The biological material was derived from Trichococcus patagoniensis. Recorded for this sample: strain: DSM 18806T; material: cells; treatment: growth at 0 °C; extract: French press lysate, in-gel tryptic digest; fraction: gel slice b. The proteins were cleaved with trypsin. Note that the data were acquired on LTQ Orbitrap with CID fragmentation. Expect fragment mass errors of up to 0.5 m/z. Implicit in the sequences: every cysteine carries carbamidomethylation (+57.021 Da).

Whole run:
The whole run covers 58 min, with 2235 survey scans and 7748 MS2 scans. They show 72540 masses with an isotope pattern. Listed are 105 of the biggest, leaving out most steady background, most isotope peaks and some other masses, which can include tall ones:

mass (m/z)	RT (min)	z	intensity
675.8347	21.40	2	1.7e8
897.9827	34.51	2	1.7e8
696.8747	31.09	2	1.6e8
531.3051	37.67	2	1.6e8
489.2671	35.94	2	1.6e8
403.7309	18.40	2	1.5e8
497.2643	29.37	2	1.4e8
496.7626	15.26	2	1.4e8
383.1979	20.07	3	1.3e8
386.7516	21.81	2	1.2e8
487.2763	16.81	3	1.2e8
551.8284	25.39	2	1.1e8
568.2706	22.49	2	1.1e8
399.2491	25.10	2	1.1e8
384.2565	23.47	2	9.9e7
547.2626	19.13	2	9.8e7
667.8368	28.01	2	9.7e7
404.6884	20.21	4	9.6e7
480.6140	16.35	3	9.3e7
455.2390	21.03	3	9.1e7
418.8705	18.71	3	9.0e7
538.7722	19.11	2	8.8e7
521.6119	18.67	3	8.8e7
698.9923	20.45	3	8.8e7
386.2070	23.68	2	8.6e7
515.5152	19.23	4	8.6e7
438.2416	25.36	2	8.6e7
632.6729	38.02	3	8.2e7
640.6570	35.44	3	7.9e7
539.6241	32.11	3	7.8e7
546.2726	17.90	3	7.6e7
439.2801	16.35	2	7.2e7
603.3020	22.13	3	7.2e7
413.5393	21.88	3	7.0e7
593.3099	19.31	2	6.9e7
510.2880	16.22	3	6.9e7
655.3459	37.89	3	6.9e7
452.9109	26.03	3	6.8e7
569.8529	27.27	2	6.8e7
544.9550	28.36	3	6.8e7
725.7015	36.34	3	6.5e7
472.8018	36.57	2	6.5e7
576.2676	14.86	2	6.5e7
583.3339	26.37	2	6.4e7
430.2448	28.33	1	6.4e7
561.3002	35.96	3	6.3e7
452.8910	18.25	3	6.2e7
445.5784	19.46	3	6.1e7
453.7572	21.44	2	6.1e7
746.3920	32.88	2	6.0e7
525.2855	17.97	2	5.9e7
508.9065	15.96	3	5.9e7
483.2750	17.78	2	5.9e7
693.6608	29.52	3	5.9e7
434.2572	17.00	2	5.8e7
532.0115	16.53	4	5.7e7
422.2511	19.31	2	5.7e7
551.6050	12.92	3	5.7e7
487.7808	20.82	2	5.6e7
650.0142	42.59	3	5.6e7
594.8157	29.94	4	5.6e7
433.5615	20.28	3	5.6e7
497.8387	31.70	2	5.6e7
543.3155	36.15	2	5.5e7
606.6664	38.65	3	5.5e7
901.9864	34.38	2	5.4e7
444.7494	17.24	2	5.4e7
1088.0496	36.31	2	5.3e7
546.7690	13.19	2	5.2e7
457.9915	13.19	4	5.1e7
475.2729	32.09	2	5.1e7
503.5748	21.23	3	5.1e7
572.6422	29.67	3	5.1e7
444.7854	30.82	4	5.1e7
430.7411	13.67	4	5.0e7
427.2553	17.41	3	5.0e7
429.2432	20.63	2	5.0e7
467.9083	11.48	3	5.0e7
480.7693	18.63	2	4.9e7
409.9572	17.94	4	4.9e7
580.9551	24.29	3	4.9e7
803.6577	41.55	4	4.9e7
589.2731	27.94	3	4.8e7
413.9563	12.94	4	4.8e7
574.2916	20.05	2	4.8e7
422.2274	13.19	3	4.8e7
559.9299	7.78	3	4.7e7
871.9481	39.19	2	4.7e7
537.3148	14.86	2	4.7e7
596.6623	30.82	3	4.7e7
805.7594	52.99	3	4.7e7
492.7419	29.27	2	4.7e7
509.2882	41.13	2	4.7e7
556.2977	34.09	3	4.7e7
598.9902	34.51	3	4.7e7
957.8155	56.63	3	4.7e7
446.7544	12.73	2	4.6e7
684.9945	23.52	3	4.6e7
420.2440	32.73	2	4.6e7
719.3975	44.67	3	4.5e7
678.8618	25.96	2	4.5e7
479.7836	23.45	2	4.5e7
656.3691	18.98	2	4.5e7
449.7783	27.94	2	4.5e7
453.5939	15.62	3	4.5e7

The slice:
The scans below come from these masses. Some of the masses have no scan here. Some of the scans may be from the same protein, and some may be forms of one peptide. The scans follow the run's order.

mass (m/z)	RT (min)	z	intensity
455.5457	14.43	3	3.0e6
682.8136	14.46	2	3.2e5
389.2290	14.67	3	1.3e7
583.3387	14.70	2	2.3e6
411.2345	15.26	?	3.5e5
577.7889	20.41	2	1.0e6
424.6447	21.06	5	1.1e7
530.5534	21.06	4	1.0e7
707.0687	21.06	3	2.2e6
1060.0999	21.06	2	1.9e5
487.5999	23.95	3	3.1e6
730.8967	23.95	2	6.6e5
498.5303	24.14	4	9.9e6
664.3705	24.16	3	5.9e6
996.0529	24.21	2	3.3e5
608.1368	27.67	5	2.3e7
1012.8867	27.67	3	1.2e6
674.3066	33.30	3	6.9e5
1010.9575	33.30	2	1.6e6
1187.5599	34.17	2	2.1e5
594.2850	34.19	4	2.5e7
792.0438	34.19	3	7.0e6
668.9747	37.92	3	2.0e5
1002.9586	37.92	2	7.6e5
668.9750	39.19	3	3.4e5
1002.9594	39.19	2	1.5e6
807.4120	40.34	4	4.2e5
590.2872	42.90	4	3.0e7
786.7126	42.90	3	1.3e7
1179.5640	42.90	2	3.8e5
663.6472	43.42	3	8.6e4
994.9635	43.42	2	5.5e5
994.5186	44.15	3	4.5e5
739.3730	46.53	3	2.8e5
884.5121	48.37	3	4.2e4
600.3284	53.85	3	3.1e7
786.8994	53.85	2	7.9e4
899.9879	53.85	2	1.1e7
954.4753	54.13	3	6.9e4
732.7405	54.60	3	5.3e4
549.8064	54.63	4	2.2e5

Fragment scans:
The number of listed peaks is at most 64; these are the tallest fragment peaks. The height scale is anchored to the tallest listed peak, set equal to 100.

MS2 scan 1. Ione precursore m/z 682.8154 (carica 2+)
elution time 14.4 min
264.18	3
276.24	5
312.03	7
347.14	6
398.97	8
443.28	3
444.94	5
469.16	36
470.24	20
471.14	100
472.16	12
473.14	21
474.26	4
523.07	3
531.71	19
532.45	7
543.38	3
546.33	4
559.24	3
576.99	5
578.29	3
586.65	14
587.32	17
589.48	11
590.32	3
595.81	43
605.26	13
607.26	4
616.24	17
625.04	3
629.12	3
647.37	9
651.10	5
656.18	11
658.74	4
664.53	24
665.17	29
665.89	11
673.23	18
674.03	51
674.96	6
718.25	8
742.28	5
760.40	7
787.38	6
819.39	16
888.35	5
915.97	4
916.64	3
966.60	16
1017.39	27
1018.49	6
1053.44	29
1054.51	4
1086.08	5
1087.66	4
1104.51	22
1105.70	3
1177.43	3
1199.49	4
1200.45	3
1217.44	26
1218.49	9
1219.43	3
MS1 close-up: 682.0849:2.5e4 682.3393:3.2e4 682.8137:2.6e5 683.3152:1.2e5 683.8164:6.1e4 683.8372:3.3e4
Fragment annotation: 605.26 (y5), 718.25 (y6 +I), 819.39 (y7 +T), 966.60 (y8 +F), 1053.44 (y9 +S), 595.81 (y10++ +H), 312.03 (b3 +SSH), 398.97 (b4 +S), 546.33 (b5 +F), 647.37 (b6 +T), 760.40 (b7 +I), 916.64 (b8 +R), 616.24 (b11++ +SNN), 629.12 (b6-H2O), 742.28 (b7-H2O), 674.03 (prec-H2O++), 1054.51 (y9 iso1)
Leading candidate: SSHSFTIRSNND
Conf.: very high, 99%
From: DEAD-box ATP-dependent RNA helicase CshA (cshA, A0A2T5IF61)

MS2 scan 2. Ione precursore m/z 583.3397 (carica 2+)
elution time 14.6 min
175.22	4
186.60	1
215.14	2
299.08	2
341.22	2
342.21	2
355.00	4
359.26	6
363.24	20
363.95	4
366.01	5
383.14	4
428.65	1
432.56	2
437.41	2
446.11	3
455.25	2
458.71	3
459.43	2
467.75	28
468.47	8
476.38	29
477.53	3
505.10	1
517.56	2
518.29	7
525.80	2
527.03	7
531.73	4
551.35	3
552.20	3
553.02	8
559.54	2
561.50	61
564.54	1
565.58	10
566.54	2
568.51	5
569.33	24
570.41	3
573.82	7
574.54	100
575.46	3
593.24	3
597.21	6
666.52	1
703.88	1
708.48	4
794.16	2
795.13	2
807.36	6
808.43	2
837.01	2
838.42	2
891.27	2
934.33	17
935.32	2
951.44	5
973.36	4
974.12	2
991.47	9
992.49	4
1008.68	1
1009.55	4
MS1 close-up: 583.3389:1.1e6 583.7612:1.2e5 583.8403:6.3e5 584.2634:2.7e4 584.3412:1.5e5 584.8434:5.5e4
Fragment annotation: 359.26 (y3 +PSR), 569.33 (y5 +PL), 363.24 (y6++ +R), 951.44 (y8 +PE), 476.38 (y8++), 597.21 (b5), 807.36 (b7 +PL), 991.47 (b9 +PS), 551.35 (y5-H2O), 934.33 (y8-NH3), 467.75 (y8-H2O++ or y8-NH3++), 574.54 (prec-H2O++), 570.41 (y5 iso1), 808.43 (b7 iso1), 935.32 (y8-NH3 iso1), 992.49 (b9 iso1)
Leading candidate: ITPERPLPSR
Conf.: very high, 99%
From: DEAD-box ATP-dependent RNA helicase CshA (cshA, A0A2T5IF61)

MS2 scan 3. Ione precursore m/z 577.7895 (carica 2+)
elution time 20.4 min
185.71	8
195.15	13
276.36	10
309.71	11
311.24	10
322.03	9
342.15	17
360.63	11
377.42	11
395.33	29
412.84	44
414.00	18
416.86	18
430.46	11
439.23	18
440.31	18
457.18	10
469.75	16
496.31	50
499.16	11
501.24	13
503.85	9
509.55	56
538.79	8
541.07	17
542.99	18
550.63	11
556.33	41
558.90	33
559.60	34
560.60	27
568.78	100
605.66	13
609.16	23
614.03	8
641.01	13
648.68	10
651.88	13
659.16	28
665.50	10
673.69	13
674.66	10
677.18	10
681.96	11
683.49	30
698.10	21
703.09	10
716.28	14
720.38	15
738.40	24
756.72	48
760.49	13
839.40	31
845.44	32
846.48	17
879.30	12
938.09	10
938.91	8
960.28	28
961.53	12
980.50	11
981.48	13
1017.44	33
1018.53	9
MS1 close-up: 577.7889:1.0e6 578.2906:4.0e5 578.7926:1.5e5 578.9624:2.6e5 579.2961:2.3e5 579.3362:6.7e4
Fragment annotation: 439.23 (y3 +YTR), 496.31 (y4 +G), 609.16 (y5 +I), 738.40 (y6 +E), 839.40 (y7 +T), 469.75 (y8++ +V), 659.16 (b6), 716.28 (b7 +G), 879.30 (b8 +Y), 980.50 (b9 +T), 720.38 (y6-H2O), 568.78 (prec-H2O++)
Leading candidate: DTVTEIGYTR
Conf.: very high, 99%
From: S-adenosylmethionine synthase (metK, A0A2T5IKM0)

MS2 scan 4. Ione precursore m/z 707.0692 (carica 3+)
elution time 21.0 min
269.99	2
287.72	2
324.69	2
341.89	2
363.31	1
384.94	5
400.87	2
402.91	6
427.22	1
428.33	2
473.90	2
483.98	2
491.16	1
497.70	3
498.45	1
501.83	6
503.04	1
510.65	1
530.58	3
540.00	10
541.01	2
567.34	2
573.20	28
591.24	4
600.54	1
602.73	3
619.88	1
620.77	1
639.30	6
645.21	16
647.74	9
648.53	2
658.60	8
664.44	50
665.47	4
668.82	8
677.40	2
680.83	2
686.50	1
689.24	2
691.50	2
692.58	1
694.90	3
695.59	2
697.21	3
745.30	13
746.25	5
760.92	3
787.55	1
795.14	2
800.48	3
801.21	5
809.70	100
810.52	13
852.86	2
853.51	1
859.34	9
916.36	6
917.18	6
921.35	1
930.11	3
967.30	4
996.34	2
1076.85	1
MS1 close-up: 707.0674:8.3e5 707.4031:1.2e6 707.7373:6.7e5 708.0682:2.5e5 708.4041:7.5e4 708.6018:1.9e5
Fragment annotation: 697.21 (y6), 647.74 (y11++), 809.70 (y14++ +PVK), 859.34 (y15++ +V), 573.20 (y15+++), 916.36 (y16++ +D), 645.21 (y17+++ +T), 668.82 (y18+++ +A), 402.91 (b4), 800.48 (y14-H2O++), 384.94 (b4-H2O), 540.00 (y9++ or y14+++)
Leading candidate: DATDVPVKITPERPLPSRK
Conf.: very high, 99%
From: DEAD-box ATP-dependent RNA helicase CshA (cshA, A0A2T5IF61)

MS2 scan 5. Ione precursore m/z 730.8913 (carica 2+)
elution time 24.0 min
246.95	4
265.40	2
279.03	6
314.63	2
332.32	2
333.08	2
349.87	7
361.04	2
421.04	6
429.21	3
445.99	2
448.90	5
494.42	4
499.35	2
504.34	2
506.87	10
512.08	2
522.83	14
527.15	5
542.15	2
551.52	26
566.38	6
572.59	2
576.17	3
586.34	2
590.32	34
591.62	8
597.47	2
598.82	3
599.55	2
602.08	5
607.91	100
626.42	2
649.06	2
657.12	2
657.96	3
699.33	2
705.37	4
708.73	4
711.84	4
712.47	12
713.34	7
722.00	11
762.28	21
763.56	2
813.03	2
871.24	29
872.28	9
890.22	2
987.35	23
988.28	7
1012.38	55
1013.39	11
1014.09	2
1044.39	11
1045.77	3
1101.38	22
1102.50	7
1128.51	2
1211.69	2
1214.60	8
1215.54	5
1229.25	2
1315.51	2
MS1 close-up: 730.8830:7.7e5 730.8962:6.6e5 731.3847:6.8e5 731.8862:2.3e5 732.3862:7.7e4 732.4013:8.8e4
Fragment annotation: 590.32 (y6), 762.28 (y8 +GD), 890.22 (y9 +K), 987.35 (y10 +P), 1044.39 (y11 +G), 522.83 (y11++), 1101.38 (y12 +G), 551.52 (y12++), 1214.60 (y13 +I), 607.91 (y13++), 246.95 (b2 +FV), 699.33 (b7), 871.24 (b9 +GD), 1128.51 (b12 +SGL), 429.21 (y4-NH3), 722.00 (prec-H2O++), 988.28 (y10 iso1), 1102.50 (y12 iso1), 1215.54 (y13 iso1)
Leading candidate: FVIGGPKGDSGLTGR
Conf.: high, 90%
From: S-adenosylmethionine synthase (metK, A0A2T5IKM0)

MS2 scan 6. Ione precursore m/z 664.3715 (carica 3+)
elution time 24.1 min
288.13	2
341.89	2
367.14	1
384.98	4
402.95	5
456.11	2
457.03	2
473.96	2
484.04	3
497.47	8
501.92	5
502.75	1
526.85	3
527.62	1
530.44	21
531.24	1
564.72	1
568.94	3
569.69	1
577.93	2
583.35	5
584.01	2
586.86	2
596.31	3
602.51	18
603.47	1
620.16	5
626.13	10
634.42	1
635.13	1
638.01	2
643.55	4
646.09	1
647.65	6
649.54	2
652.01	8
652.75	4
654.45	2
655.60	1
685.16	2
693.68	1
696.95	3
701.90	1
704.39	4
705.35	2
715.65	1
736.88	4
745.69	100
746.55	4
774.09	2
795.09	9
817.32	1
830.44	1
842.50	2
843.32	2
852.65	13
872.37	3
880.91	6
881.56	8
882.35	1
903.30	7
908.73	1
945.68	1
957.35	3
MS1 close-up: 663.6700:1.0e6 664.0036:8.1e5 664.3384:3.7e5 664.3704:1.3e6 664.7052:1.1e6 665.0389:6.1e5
Compared with scan 4, this peptide measures about 128.09 Da lighter. Shared peaks include that scan's b4. Shifted by that mass, divided by the ion's charge: scan 4's y11++ to 583.35 (y10++ here), y14++ to 745.69 (y13++ here), y15++ to 795.09 (y14++ here), y15+++ to 530.44 (y14+++ here), y16++ to 852.65 (y15++ here).
Fragment annotation: 526.85 (y9++), 583.35 (y10++ +I), 696.95 (y12++ +VK), 745.69 (y13++ +P), 795.09 (y14++ +V), 530.44 (y14+++), 852.65 (y15++ +D), 602.51 (y16+++ +T), 626.13 (y17+++ +A), 402.95 (b4), 501.92 (b5 +V), 384.98 (b4-H2O), 484.04 (b5-H2O), 502.75 (b5 iso1)
Leading candidate: DATDVPVKITPERPLPSR
Conf.: very high, 99%
From: DEAD-box ATP-dependent RNA helicase CshA (cshA, A0A2T5IF61)

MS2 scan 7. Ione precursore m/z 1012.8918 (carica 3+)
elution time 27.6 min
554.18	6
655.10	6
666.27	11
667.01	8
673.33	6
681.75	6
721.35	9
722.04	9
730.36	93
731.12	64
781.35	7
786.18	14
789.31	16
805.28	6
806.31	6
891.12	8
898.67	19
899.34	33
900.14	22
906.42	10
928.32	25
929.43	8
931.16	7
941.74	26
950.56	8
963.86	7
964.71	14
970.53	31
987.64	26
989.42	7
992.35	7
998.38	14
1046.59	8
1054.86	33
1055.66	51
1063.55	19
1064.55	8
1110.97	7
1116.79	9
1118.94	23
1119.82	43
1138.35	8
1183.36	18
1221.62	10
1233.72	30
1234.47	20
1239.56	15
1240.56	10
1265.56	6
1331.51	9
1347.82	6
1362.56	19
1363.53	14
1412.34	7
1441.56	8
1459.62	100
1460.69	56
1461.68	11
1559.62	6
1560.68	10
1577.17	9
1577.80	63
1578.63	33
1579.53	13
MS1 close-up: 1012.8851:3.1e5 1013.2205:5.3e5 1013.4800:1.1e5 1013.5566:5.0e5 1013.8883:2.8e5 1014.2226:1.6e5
Fragment annotation: 805.28 (y7), 1063.55 (y9 +EE), 1265.56 (y11 +SD), 1362.56 (y12 +P), 681.75 (y12++), 1459.62 (y13 +P), 730.36 (y13++), 899.34 (y16++ +PLQ), 1054.86 (y19++ +PIT), 1118.94 (y20++ +K), 1183.36 (y21++ +K), 1233.72 (y22++ +T), 898.67 (y24+++ +NL), 941.74 (y25+++ +E), 928.32 (b8), 1239.56 (b11 +PIT), 1577.80 (b14 +PLQ), 987.64 (b18++), 1116.79 (b20++ +EE), 1441.56 (y13-H2O), 721.35 (y13-H2O++), 554.18 (b5-NH3), 1221.62 (b11-H2O), 789.31 (b14++ or y21+++), 929.43 (b8 iso1), 1064.55 (y9 iso1), 1240.56 (b11 iso1), 1363.53 (y12 iso1), 1460.69 (y13 iso1), 1578.63 (b14 iso1)
Leading candidate: TIENLTKKPITPLQPPSDEEAFRGQVK
Conf.: high, 90%
From: DEAD-box ATP-dependent RNA helicase CshA (cshA, A0A2T5IF61)

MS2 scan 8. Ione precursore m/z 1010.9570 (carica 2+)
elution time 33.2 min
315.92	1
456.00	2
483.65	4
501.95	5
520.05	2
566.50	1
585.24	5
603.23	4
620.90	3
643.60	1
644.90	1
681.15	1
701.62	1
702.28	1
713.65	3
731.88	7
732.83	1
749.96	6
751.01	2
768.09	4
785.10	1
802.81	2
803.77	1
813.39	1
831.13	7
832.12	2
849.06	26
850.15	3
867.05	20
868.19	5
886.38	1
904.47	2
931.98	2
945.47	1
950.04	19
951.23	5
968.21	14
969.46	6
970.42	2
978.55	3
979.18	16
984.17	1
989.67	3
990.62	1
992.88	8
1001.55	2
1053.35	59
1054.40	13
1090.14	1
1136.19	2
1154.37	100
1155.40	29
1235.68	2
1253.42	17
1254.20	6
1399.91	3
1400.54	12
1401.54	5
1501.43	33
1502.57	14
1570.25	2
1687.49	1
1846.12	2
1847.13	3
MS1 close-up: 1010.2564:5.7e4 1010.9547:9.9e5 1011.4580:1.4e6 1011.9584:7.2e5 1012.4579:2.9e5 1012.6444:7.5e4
Fragment annotation: 1053.35 (y8), 1154.37 (y9 +T), 1253.42 (y10 +V), 1400.54 (y11 +F), 1501.43 (y12 +T), 520.05 (b5), 620.90 (b6 +T), 768.09 (b7 +F), 867.05 (b8 +V), 968.21 (b9 +T), 501.95 (b5-H2O), 603.23 (b6-H2O), 749.96 (b7-H2O), 849.06 (b8-H2O), 950.04 (b9-H2O), 751.01 (b7-H2O iso1), 850.15 (b8-H2O iso1), 868.19 (b8 iso1), 951.23 (b9-H2O iso1), 1054.40 (y8 iso1), 1155.40 (y9 iso1), 1401.54 (y11 iso1), 1502.57 (y12 iso1)
Leading candidate: EGM(+15.99)SVTFVTPNEM(+15.99)DYLR
Conf.: very high, 99%
From: DEAD-box ATP-dependent RNA helicase CshA (cshA, A0A2T5IF61)

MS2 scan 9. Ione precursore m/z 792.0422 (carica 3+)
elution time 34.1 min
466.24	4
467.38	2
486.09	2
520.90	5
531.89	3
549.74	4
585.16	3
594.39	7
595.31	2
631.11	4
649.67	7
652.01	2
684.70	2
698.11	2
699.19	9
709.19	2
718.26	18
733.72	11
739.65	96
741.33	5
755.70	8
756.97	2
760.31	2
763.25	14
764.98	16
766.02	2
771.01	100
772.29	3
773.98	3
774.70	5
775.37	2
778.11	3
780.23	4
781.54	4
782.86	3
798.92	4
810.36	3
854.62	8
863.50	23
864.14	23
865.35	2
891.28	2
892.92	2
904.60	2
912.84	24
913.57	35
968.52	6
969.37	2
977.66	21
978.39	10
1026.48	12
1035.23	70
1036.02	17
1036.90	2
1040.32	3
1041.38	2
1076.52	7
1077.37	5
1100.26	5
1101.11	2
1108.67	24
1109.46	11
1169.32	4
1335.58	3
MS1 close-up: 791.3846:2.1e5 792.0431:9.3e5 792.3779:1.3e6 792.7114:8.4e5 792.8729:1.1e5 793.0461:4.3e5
Fragment annotation: 466.24 (y3 +YQR), 594.39 (y4 +K), 810.36 (y6 +TD), 699.19 (y11++), 755.70 (y12++ +L), 798.92 (y13++ +S), 863.50 (y14++ +E), 912.84 (y15++ +V), 977.66 (y16++ +E), 1035.23 (y17++ +D), 1108.67 (y18++ +M(+15.99)), 739.65 (y18+++), 763.25 (y19+++ +A), 978.39 (b9), 718.26 (b13++), 782.86 (b14++ +E), 854.62 (y14-H2O++), 760.31 (b7-H2O), 1026.48 (y17-H2O++ or y17-NH3++), 595.31 (y4 iso1)
Leading candidate: SAM(+15.99)DEVESLVKETETDKYQR
Conf.: very high, 99%
From: DEAD-box ATP-dependent RNA helicase CshA (cshA, A0A2T5IF61)

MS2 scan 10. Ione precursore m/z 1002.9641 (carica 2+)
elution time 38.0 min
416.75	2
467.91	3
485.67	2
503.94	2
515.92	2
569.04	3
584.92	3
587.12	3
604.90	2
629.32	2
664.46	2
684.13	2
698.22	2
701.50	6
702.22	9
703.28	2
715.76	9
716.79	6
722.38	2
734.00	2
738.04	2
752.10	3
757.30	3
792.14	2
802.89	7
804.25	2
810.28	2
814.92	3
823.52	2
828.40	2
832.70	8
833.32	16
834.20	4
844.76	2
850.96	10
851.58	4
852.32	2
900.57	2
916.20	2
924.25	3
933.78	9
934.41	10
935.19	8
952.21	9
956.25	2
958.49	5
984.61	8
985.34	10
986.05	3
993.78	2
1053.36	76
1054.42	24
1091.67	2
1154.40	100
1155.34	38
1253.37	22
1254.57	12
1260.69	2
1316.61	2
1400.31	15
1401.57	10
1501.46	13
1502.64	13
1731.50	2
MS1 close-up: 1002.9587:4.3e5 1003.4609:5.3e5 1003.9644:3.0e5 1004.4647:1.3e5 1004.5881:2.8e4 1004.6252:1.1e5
Compared with scan 8, this peptide measures about 15.99 Da lighter. Shared peaks include that scan's y8, y9, y10, y11 and y12. Shifted by that mass: that scan's b5 to 503.94, b6 to 604.90, b7 to 752.10, b8 to 850.96, b9 to 952.21.
Fragment annotation: 956.25 (y7), 1053.36 (y8 +P), 1154.40 (y9 +T), 1253.37 (y10 +V), 1400.31 (y11 +F), 1501.46 (y12 +T), 503.94 (b5), 604.90 (b6 +T), 752.10 (b7 +F), 850.96 (b8 +V), 952.21 (b9 +T), 587.12 (b6-H2O), 833.32 (b8-H2O), 934.41 (b9-H2O), 924.25 (a9), 834.20 (b8-H2O iso1), 1054.42 (y8 iso1), 1155.34 (y9 iso1), 1502.64 (y12 iso1)
Leading candidate: EGMSVTFVTPNEM(+15.99)DYLR
Conf.: high, 90%
From: DEAD-box ATP-dependent RNA helicase CshA (cshA, A0A2T5IF61)

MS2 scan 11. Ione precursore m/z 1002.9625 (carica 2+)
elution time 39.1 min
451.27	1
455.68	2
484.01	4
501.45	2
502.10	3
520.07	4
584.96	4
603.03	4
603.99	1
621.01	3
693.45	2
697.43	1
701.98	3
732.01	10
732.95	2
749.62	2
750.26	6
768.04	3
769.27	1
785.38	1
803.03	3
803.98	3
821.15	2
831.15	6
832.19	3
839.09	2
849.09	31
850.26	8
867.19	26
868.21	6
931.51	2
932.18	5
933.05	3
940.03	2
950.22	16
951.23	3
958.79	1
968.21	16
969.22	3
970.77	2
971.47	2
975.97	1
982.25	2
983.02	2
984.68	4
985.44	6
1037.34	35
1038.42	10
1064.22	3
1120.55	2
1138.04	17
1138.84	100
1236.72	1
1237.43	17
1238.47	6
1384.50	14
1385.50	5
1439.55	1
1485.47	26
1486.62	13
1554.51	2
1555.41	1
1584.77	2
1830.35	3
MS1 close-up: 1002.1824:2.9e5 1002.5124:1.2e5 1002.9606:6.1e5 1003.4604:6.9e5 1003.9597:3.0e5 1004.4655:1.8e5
Relative to scan 8, the neutral mass is about 15.99 Da lighter. Shared peaks include scan 8's b5, b6, b7, b8 and b9. Shifted by that mass: scan 8's y8 to 1037.34, y9 to 1138.04, y10 to 1237.43, y11 to 1384.50, y12 to 1485.47.
Fragment annotation: 1037.34 (y8), 1138.04 (y9 +T), 1237.43 (y10 +V), 1384.50 (y11 +F), 1485.47 (y12 +T), 520.07 (b5), 621.01 (b6 +T), 768.04 (b7 +F), 867.19 (b8 +V), 968.21 (b9 +T), 1439.55 (b13), 1554.51 (b14 +D), 502.10 (b5-H2O), 603.03 (b6-H2O), 750.26 (b7-H2O), 849.09 (b8-H2O), 950.22 (b9-H2O), 603.99 (b6-H2O iso1), 850.26 (b8-H2O iso1), 868.21 (b8 iso1), 951.23 (b9-H2O iso1), 969.22 (b9 iso1), 1038.42 (y8 iso1), 1238.47 (y10 iso1), 1385.50 (y11 iso1), 1486.62 (y12 iso1), 1555.41 (b14 iso1)
Leading candidate: EGM(+15.99)SVTFVTPNEMDYLR
Conf.: very high, 99%
From: DEAD-box ATP-dependent RNA helicase CshA (cshA, A0A2T5IF61)

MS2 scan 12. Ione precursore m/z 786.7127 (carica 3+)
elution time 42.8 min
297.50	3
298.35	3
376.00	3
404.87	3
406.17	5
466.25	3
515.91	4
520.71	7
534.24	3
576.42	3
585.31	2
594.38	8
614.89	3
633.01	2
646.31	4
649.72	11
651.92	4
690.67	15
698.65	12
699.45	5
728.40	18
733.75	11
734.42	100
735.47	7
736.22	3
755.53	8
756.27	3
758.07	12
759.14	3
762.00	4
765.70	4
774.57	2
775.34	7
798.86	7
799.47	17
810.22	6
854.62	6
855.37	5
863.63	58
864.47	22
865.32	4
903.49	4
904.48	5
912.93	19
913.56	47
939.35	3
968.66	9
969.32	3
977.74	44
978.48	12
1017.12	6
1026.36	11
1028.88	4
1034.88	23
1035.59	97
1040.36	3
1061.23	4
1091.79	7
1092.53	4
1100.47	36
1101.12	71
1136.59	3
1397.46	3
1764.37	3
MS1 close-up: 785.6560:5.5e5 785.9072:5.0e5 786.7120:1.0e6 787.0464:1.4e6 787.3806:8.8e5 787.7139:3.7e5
Against scan 9, this peptide measures about 15.99 Da lighter. The peaks in common include scan 9's y4, y6, y12++, y13++, y14++, y15++, y16++ and y17++. Moved by the same mass, divided by the ion's charge: that scan's y18++ to 1100.47, y18+++ to 734.42, y19+++ to 758.07.
Fragment annotation: 466.25 (y3 +YQR), 594.38 (y4 +K), 810.22 (y6 +TD), 939.35 (y7 +E), 1040.36 (y8 +T), 520.71 (y8++), 585.31 (y9++ +E), 649.72 (y10++ +K), 698.65 (y11++ +V), 755.53 (y12++ +L), 798.86 (y13++ +S), 863.63 (y14++ +E), 912.93 (y15++ +V), 977.74 (y16++ +E), 1034.88 (y17++ +D), 1100.47 (y18++ +M), 734.42 (y18+++), 758.07 (y19+++ +A), 534.24 (b5), 1092.53 (b19++), 854.62 (y14-H2O++), 968.66 (y16-H2O++), 690.67 (y17+++ or y11-NH3++), 728.40 (y18-H2O+++ or y18-NH3+++), 1026.36 (y17-H2O++ or y17-NH3++)
Leading candidate: SAMDEVESLVKETETDKYQR
Conf.: very high, 99%
From: DEAD-box ATP-dependent RNA helicase CshA (cshA, A0A2T5IF61)

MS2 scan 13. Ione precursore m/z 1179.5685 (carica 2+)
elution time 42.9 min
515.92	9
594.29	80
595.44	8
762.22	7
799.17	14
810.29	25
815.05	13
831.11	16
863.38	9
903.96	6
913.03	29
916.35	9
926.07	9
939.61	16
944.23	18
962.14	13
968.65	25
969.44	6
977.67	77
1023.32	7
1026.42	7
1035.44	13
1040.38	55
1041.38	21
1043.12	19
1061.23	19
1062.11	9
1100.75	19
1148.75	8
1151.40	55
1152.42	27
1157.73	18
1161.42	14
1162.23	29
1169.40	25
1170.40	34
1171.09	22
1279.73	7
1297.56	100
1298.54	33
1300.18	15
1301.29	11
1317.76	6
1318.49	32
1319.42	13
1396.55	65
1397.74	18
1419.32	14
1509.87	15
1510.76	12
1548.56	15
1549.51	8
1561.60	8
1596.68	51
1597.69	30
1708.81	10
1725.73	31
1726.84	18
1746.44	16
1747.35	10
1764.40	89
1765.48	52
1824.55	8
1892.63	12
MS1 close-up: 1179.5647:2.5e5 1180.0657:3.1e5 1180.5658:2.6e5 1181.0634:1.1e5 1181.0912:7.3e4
The same neutral mass as scan 12, in a different charge state and at about the same time. The peaks in common include scan 12's y4, y6, y8, y14++, y15++, y16++ and y18++.
Fragment annotation: 594.29 (y4), 810.29 (y6 +TD), 1040.38 (y8 +TE), 1169.40 (y9 +E), 1297.56 (y10 +K), 1396.55 (y11 +V), 1596.68 (y13 +SL), 1725.73 (y14 +E), 863.38 (y14++), 913.03 (y15++ +V), 977.67 (y16++ +E), 1100.75 (y18++ +MD), 762.22 (b7), 1061.23 (b10 +SLV), 1318.49 (b12 +KE), 1548.56 (b14 +TE), 1892.63 (b17 +TDK), 1023.32 (y8-NH3), 1151.40 (y9-H2O), 1708.81 (y14-NH3), 903.96 (y15-H2O++), 515.92 (b5-H2O), 831.11 (b8-H2O), 944.23 (b9-H2O), 1161.42 (a11), 1170.40 (prec-H2O++), 595.44 (y4 iso1), 1041.38 (y8 iso1), 1062.11 (b10 iso1), 1298.54 (y10 iso1), 1319.42 (b12 iso1), 1397.74 (y11 iso1), 1549.51 (b14 iso1), 1597.69 (y13 iso1), 1726.84 (y14 iso1)
Leading candidate: SAMDEVESLVKETETDKYQR
Conf.: very high, 99%
From: DEAD-box ATP-dependent RNA helicase CshA (cshA, A0A2T5IF61)

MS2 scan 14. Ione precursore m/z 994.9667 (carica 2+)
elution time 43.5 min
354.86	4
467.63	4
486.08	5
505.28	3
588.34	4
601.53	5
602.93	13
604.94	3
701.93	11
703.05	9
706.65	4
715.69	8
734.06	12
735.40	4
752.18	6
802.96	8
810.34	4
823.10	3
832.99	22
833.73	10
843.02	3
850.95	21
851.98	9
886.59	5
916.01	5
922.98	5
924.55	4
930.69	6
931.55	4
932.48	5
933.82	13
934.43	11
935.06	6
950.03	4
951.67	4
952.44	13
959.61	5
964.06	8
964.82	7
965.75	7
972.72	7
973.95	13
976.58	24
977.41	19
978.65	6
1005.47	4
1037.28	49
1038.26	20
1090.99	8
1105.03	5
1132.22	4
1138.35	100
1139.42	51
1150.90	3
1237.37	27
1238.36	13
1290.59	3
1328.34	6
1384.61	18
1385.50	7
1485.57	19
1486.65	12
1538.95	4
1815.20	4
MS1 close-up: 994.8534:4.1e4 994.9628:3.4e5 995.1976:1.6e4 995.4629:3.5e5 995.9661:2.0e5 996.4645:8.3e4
Relative to scan 11, the neutral mass is about 15.99 Da lighter. The peaks in common include that scan's y8, y9, y10, y11 and y12. Moved by the same mass: that scan's b6 to 604.94, b7 to 752.18, b9 to 952.44.
Fragment annotation: 1037.28 (y8), 1138.35 (y9 +T), 1237.37 (y10 +V), 1384.61 (y11 +F), 1485.57 (y12 +T), 604.94 (b6), 752.18 (b7 +F), 952.44 (b9 +VT), 486.08 (b5-H2O), 734.06 (b7-H2O), 934.43 (b9-H2O), 1038.26 (y8 iso1), 1139.42 (y9 iso1), 1238.36 (y10 iso1), 1385.50 (y11 iso1), 1486.65 (y12 iso1)
Leading candidate: EGMSVTFVTPNEMDYLR
Conf.: very high, 99%
From: DEAD-box ATP-dependent RNA helicase CshA (cshA, A0A2T5IF61)

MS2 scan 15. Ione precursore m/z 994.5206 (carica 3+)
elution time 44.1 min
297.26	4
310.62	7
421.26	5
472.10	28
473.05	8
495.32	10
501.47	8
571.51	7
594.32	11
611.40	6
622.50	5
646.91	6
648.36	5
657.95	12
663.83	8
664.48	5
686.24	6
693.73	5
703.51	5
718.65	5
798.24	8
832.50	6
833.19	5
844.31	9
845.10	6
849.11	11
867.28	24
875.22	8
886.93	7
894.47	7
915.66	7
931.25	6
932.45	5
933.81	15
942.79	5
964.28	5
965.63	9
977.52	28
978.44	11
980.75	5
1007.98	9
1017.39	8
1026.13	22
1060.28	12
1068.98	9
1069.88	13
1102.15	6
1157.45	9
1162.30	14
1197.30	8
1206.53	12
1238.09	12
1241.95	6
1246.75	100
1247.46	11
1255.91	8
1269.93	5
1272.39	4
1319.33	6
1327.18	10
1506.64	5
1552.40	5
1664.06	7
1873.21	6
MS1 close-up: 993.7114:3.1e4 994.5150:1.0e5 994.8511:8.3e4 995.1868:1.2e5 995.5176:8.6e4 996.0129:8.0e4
Fragment annotation: 472.10 (y4), 844.31 (y8), 931.25 (y9 +S), 1327.18 (y27++), 663.83 (b15++), 933.81 (b20++), 1026.13 (b22++ +AI), 1069.88 (b23++ +S), 1162.30 (b25++ +GE), 1206.53 (b26++ +S), 1060.28 (b23-H2O++), 1197.30 (b26-H2O++), 1246.75 (b27-H2O++), 657.95 (y6 or y13++), 1017.39 (b22-H2O++ or b22-NH3++), 473.05 (y4 iso1)
Leading candidate: GASIPIDGTIASGQGLIDEAAISGESVPVEK
Conf.: low, 60%
Other contenders: anything else (low, 40%)
From: Cd2+/Zn2+-exporting ATPase (C8U37_105125, A0A2T5IN32), if the peptide is right

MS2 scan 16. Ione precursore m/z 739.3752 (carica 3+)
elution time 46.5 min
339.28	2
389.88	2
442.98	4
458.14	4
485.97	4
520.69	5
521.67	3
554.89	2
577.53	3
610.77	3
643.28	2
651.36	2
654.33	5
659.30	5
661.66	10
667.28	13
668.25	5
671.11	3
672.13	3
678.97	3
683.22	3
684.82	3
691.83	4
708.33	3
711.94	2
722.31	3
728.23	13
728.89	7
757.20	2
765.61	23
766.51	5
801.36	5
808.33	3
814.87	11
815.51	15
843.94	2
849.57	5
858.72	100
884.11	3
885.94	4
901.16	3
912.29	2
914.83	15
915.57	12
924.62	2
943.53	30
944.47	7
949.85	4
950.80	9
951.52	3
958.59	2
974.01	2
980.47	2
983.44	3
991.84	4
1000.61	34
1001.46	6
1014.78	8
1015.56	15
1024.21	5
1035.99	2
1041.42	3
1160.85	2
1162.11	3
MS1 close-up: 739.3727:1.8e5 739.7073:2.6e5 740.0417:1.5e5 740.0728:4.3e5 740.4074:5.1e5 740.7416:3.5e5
Fragment annotation: no assignments
Leading candidate: no reliable match

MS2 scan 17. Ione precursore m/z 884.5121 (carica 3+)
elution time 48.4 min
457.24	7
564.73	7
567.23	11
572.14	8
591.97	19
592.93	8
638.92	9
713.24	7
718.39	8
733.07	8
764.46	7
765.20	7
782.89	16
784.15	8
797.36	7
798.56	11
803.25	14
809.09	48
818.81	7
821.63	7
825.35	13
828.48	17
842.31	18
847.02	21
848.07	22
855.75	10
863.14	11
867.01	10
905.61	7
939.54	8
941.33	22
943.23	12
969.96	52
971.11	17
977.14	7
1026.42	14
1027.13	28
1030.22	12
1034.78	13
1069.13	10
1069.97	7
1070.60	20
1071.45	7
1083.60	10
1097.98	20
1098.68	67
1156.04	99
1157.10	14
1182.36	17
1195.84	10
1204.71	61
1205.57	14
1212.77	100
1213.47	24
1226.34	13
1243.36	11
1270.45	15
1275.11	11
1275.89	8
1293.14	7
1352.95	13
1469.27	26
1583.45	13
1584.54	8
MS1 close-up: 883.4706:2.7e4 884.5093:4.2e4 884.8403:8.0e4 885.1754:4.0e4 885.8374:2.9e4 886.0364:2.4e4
Fragment annotation: 941.33 (y9), 1182.36 (y11 +LK), 591.97 (y11++), 798.56 (y15++), 848.07 (y16++ +V), 969.96 (y18++ +ED), 1026.42 (y19++ +I), 1156.04 (y22++ +DGS), 1212.77 (y23++ +L), 809.09 (y23+++), 1226.34 (b12), 855.75 (b16++), 1204.71 (b23++), 782.89 (b15-H2O++), 572.14 (a6), 825.35 (y8-NH3 or b8-NH3), 842.31 (y8 or b8), 847.02 (b16-H2O++ or y24+++), 1098.68 (y21++ or b21++)
Leading candidate: INLDGSIEDVAVKDLKVGDTLLVPK
Conf.: high, 90%
From: Cd2+/Zn2+-exporting ATPase (C8U37_105125, A0A2T5IN32)

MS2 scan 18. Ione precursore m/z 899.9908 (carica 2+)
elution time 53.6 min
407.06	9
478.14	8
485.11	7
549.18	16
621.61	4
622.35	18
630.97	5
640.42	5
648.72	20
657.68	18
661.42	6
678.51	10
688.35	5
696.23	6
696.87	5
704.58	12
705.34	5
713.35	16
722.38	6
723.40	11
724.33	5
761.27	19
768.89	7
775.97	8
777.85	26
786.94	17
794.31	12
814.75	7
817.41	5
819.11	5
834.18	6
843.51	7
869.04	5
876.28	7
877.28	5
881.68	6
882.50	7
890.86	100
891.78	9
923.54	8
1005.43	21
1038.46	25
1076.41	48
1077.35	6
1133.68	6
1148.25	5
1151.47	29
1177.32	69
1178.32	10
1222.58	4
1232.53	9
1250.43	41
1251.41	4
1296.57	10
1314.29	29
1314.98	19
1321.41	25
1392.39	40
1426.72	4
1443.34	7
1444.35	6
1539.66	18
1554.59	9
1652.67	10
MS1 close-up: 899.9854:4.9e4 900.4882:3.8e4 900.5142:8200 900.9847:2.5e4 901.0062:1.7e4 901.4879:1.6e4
Fragment annotation: 407.06 (y3 +FLK), 478.14 (y4 +A), 549.18 (y5 +A), 761.27 (y7 +LV), 876.28 (y8 +D), 1005.43 (y9 +E), 1076.41 (y10 +A), 1177.32 (y11 +T), 1314.29 (y12 +H), 657.68 (y12++), 722.38 (y13++ +E), 786.94 (y14++ +E), 843.51 (y15++ +L), 485.11 (b4), 622.35 (b5 +H), 723.40 (b6 +T), 794.31 (b7 +A), 923.54 (b8 +E), 1038.46 (b9 +D), 1151.47 (b10 +L), 1250.43 (b11 +V), 1321.41 (b12 +A), 1392.39 (b13 +A), 1539.66 (b14 +F), 1652.67 (b15 +L), 1296.57 (y12-H2O), 1426.72 (y13-NH3), 713.35 (y13-H2O++), 1554.59 (y14-H2O), 777.85 (y14-H2O++), 1232.53 (b11-H2O), 1222.58 (a11), 890.86 (prec-H2O++), 724.33 (b6 iso1), 1077.35 (y10 iso1), 1178.32 (y11 iso1), 1251.41 (b11 iso1)
Leading candidate: LLEEHTAEDLVAAFLK
Conf.: very high, 99%
From: DEAD-box ATP-dependent RNA helicase CshA (cshA, A0A2T5IF61)

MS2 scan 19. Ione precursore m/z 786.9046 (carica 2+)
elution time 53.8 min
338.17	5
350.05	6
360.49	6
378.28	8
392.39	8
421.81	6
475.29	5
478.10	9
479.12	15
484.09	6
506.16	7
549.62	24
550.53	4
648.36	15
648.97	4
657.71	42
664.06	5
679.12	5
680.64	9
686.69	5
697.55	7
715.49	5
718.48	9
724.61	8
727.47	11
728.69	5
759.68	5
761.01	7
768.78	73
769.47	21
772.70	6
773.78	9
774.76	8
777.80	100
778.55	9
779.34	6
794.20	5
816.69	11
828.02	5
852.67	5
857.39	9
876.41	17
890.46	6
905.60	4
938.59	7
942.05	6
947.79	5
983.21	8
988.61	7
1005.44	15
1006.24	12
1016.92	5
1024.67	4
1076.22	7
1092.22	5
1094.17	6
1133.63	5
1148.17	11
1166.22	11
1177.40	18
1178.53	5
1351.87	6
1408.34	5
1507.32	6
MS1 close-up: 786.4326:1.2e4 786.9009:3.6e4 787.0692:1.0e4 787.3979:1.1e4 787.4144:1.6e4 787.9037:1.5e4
Against scan 18, this peptide measures about 226.17 Da lighter. The two peak together, so the shorter may have broken off the longer in the ion source. Recurring here: that scan's y4, y8, y9, y11 and y12++. Shifted by that mass: scan 18's b13 to 1166.22 (b11 here).
Fragment annotation: 478.10 (y4), 648.36 (y6 +VA), 876.41 (y8 +DL), 1005.44 (y9 +E), 1177.40 (y11 +TA), 657.71 (y12++ +H), 1166.22 (b11), 378.28 (b3-H2O), 479.12 (b4-H2O), 679.12 (b6-H2O), 794.20 (b7-H2O), 777.80 (prec-H2O++), 1178.53 (y11 iso1)
Leading candidate: EEHTAEDLVAAFLK
Conf.: very high, 99%
From: DEAD-box ATP-dependent RNA helicase CshA (cshA, A0A2T5IF61)

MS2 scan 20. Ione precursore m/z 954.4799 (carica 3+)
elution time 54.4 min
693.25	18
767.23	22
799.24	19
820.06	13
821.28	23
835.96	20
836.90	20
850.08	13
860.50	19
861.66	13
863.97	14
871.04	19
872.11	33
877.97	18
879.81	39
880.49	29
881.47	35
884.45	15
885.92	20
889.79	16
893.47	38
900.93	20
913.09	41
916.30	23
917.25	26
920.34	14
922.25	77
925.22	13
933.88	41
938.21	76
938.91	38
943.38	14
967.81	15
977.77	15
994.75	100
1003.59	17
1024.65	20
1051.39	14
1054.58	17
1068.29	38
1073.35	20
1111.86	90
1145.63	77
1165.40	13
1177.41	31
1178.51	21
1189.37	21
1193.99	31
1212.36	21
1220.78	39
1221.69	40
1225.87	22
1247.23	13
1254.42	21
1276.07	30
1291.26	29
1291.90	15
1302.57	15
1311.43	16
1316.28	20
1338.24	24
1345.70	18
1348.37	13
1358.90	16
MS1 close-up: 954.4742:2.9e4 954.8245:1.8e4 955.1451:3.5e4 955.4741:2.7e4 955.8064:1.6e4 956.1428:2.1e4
Fragment annotation: no assignments
Leading candidate: unassigned

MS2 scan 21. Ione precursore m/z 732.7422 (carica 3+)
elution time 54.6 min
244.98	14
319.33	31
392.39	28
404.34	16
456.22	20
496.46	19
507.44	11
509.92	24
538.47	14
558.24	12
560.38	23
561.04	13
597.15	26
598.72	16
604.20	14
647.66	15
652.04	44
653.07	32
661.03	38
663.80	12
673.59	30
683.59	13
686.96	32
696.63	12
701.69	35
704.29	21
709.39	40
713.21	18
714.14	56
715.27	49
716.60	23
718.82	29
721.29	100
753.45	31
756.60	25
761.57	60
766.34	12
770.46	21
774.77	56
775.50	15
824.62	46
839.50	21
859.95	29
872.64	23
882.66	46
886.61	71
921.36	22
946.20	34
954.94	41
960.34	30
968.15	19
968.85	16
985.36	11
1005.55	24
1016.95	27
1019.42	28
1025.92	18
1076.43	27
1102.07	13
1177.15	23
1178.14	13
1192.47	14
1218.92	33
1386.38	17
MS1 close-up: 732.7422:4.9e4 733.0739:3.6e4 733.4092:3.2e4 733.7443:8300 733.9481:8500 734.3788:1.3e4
Compared with scan 18, the neutral mass is about 397.24 Da heavier. Recurring here: scan 18's y7, y9 and y10. Moved by the same mass: scan 18's b4 to 882.66 (b8 here).
Fragment annotation: 761.57 (y7), 1005.55 (y9 +ED), 1076.43 (y10 +A), 753.45 (b7), 882.66 (b8 +E), 561.04 (b10++ +HT), 661.03 (b12++ +AE), 718.82 (b13++ +D), 774.77 (b14++ +L), 824.62 (b15++ +V), 859.95 (b16++ +A), 1025.92 (b19++ +AFL), 652.04 (b12-H2O++), 886.61 (b17-H2O++), 709.39 (y19+++ or b13-H2O++), 1019.42 (b9 or y18-NH3++)
Leading candidate: AAVRLLEEHTAEDLVAAFLK
Conf.: very high, 99%
From: DEAD-box ATP-dependent RNA helicase CshA (cshA, A0A2T5IF61)

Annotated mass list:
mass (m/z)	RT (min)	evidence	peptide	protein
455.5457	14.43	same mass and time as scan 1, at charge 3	SSHSFTIRSNND	cshA
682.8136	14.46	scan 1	SSHSFTIRSNND	cshA
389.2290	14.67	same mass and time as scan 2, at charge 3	ITPERPLPSR	cshA
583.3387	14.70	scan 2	ITPERPLPSR	cshA
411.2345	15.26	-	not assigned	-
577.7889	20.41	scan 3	DTVTEIGYTR	metK
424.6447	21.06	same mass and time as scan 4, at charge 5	DATDVPVKITPERPLPSRK	cshA
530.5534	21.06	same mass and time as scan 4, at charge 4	DATDVPVKITPERPLPSRK	cshA
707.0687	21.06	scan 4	DATDVPVKITPERPLPSRK	cshA
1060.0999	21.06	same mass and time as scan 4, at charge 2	DATDVPVKITPERPLPSRK	cshA
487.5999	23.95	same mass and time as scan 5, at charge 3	FVIGGPKGDSGLTGR	metK
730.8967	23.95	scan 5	FVIGGPKGDSGLTGR	metK
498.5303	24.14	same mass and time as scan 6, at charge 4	DATDVPVKITPERPLPSR	cshA
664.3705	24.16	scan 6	DATDVPVKITPERPLPSR	cshA
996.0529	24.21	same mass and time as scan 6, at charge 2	DATDVPVKITPERPLPSR	cshA
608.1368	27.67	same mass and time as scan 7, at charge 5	TIENLTKKPITPLQPPSDEEAFRGQVK	cshA
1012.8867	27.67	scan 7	TIENLTKKPITPLQPPSDEEAFRGQVK	cshA
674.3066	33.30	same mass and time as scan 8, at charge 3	EGM(+15.99)SVTFVTPNEM(+15.99)DYLR	cshA
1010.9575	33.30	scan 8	EGM(+15.99)SVTFVTPNEM(+15.99)DYLR	cshA
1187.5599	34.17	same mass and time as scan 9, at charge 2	SAM(+15.99)DEVESLVKETETDKYQR	cshA
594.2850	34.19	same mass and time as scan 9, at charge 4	SAM(+15.99)DEVESLVKETETDKYQR	cshA
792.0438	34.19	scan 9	SAM(+15.99)DEVESLVKETETDKYQR	cshA
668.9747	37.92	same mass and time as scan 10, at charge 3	EGMSVTFVTPNEM(+15.99)DYLR	cshA
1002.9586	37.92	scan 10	EGMSVTFVTPNEM(+15.99)DYLR	cshA
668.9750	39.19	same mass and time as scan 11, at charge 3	EGM(+15.99)SVTFVTPNEMDYLR	cshA
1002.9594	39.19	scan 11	EGM(+15.99)SVTFVTPNEMDYLR	cshA
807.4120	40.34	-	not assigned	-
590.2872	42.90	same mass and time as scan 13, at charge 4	SAMDEVESLVKETETDKYQR	cshA
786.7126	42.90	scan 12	SAMDEVESLVKETETDKYQR	cshA
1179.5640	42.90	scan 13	SAMDEVESLVKETETDKYQR	cshA
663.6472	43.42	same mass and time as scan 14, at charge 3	EGMSVTFVTPNEMDYLR	cshA
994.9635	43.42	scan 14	EGMSVTFVTPNEMDYLR	cshA
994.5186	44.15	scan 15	GASIPIDGTIASGQGLIDEAAISGESVPVEK (uncertain)	Cd2+/Zn2+-exporting ATPase (A0A2T5IN32), if the peptide is right
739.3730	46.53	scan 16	not assigned	-
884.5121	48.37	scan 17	INLDGSIEDVAVKDLKVGDTLLVPK	Cd2+/Zn2+-exporting ATPase (A0A2T5IN32)
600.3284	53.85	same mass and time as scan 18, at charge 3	LLEEHTAEDLVAAFLK	cshA
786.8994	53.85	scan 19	EEHTAEDLVAAFLK	cshA
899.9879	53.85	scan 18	LLEEHTAEDLVAAFLK	cshA
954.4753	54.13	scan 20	not assigned	-
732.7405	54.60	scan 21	AAVRLLEEHTAEDLVAAFLK	cshA
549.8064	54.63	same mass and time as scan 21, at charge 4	AAVRLLEEHTAEDLVAAFLK	cshA

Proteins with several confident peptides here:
- Scans 1, 2, 4, 6, 7, 8, 9, 10, 11, 12, 13, 14, 18, 19 and 21: 10 peptides of DEAD-box ATP-dependent RNA helicase CshA (cshA, A0A2T5IF61). These scans cover residues 336-419, 424-442 and 513-524 of its 524 residues.
- Scans 3 and 5: 2 peptides of S-adenosylmethionine synthase (metK, A0A2T5IKM0). These scans cover residues 72-81 and 242-256 of its 398 residues.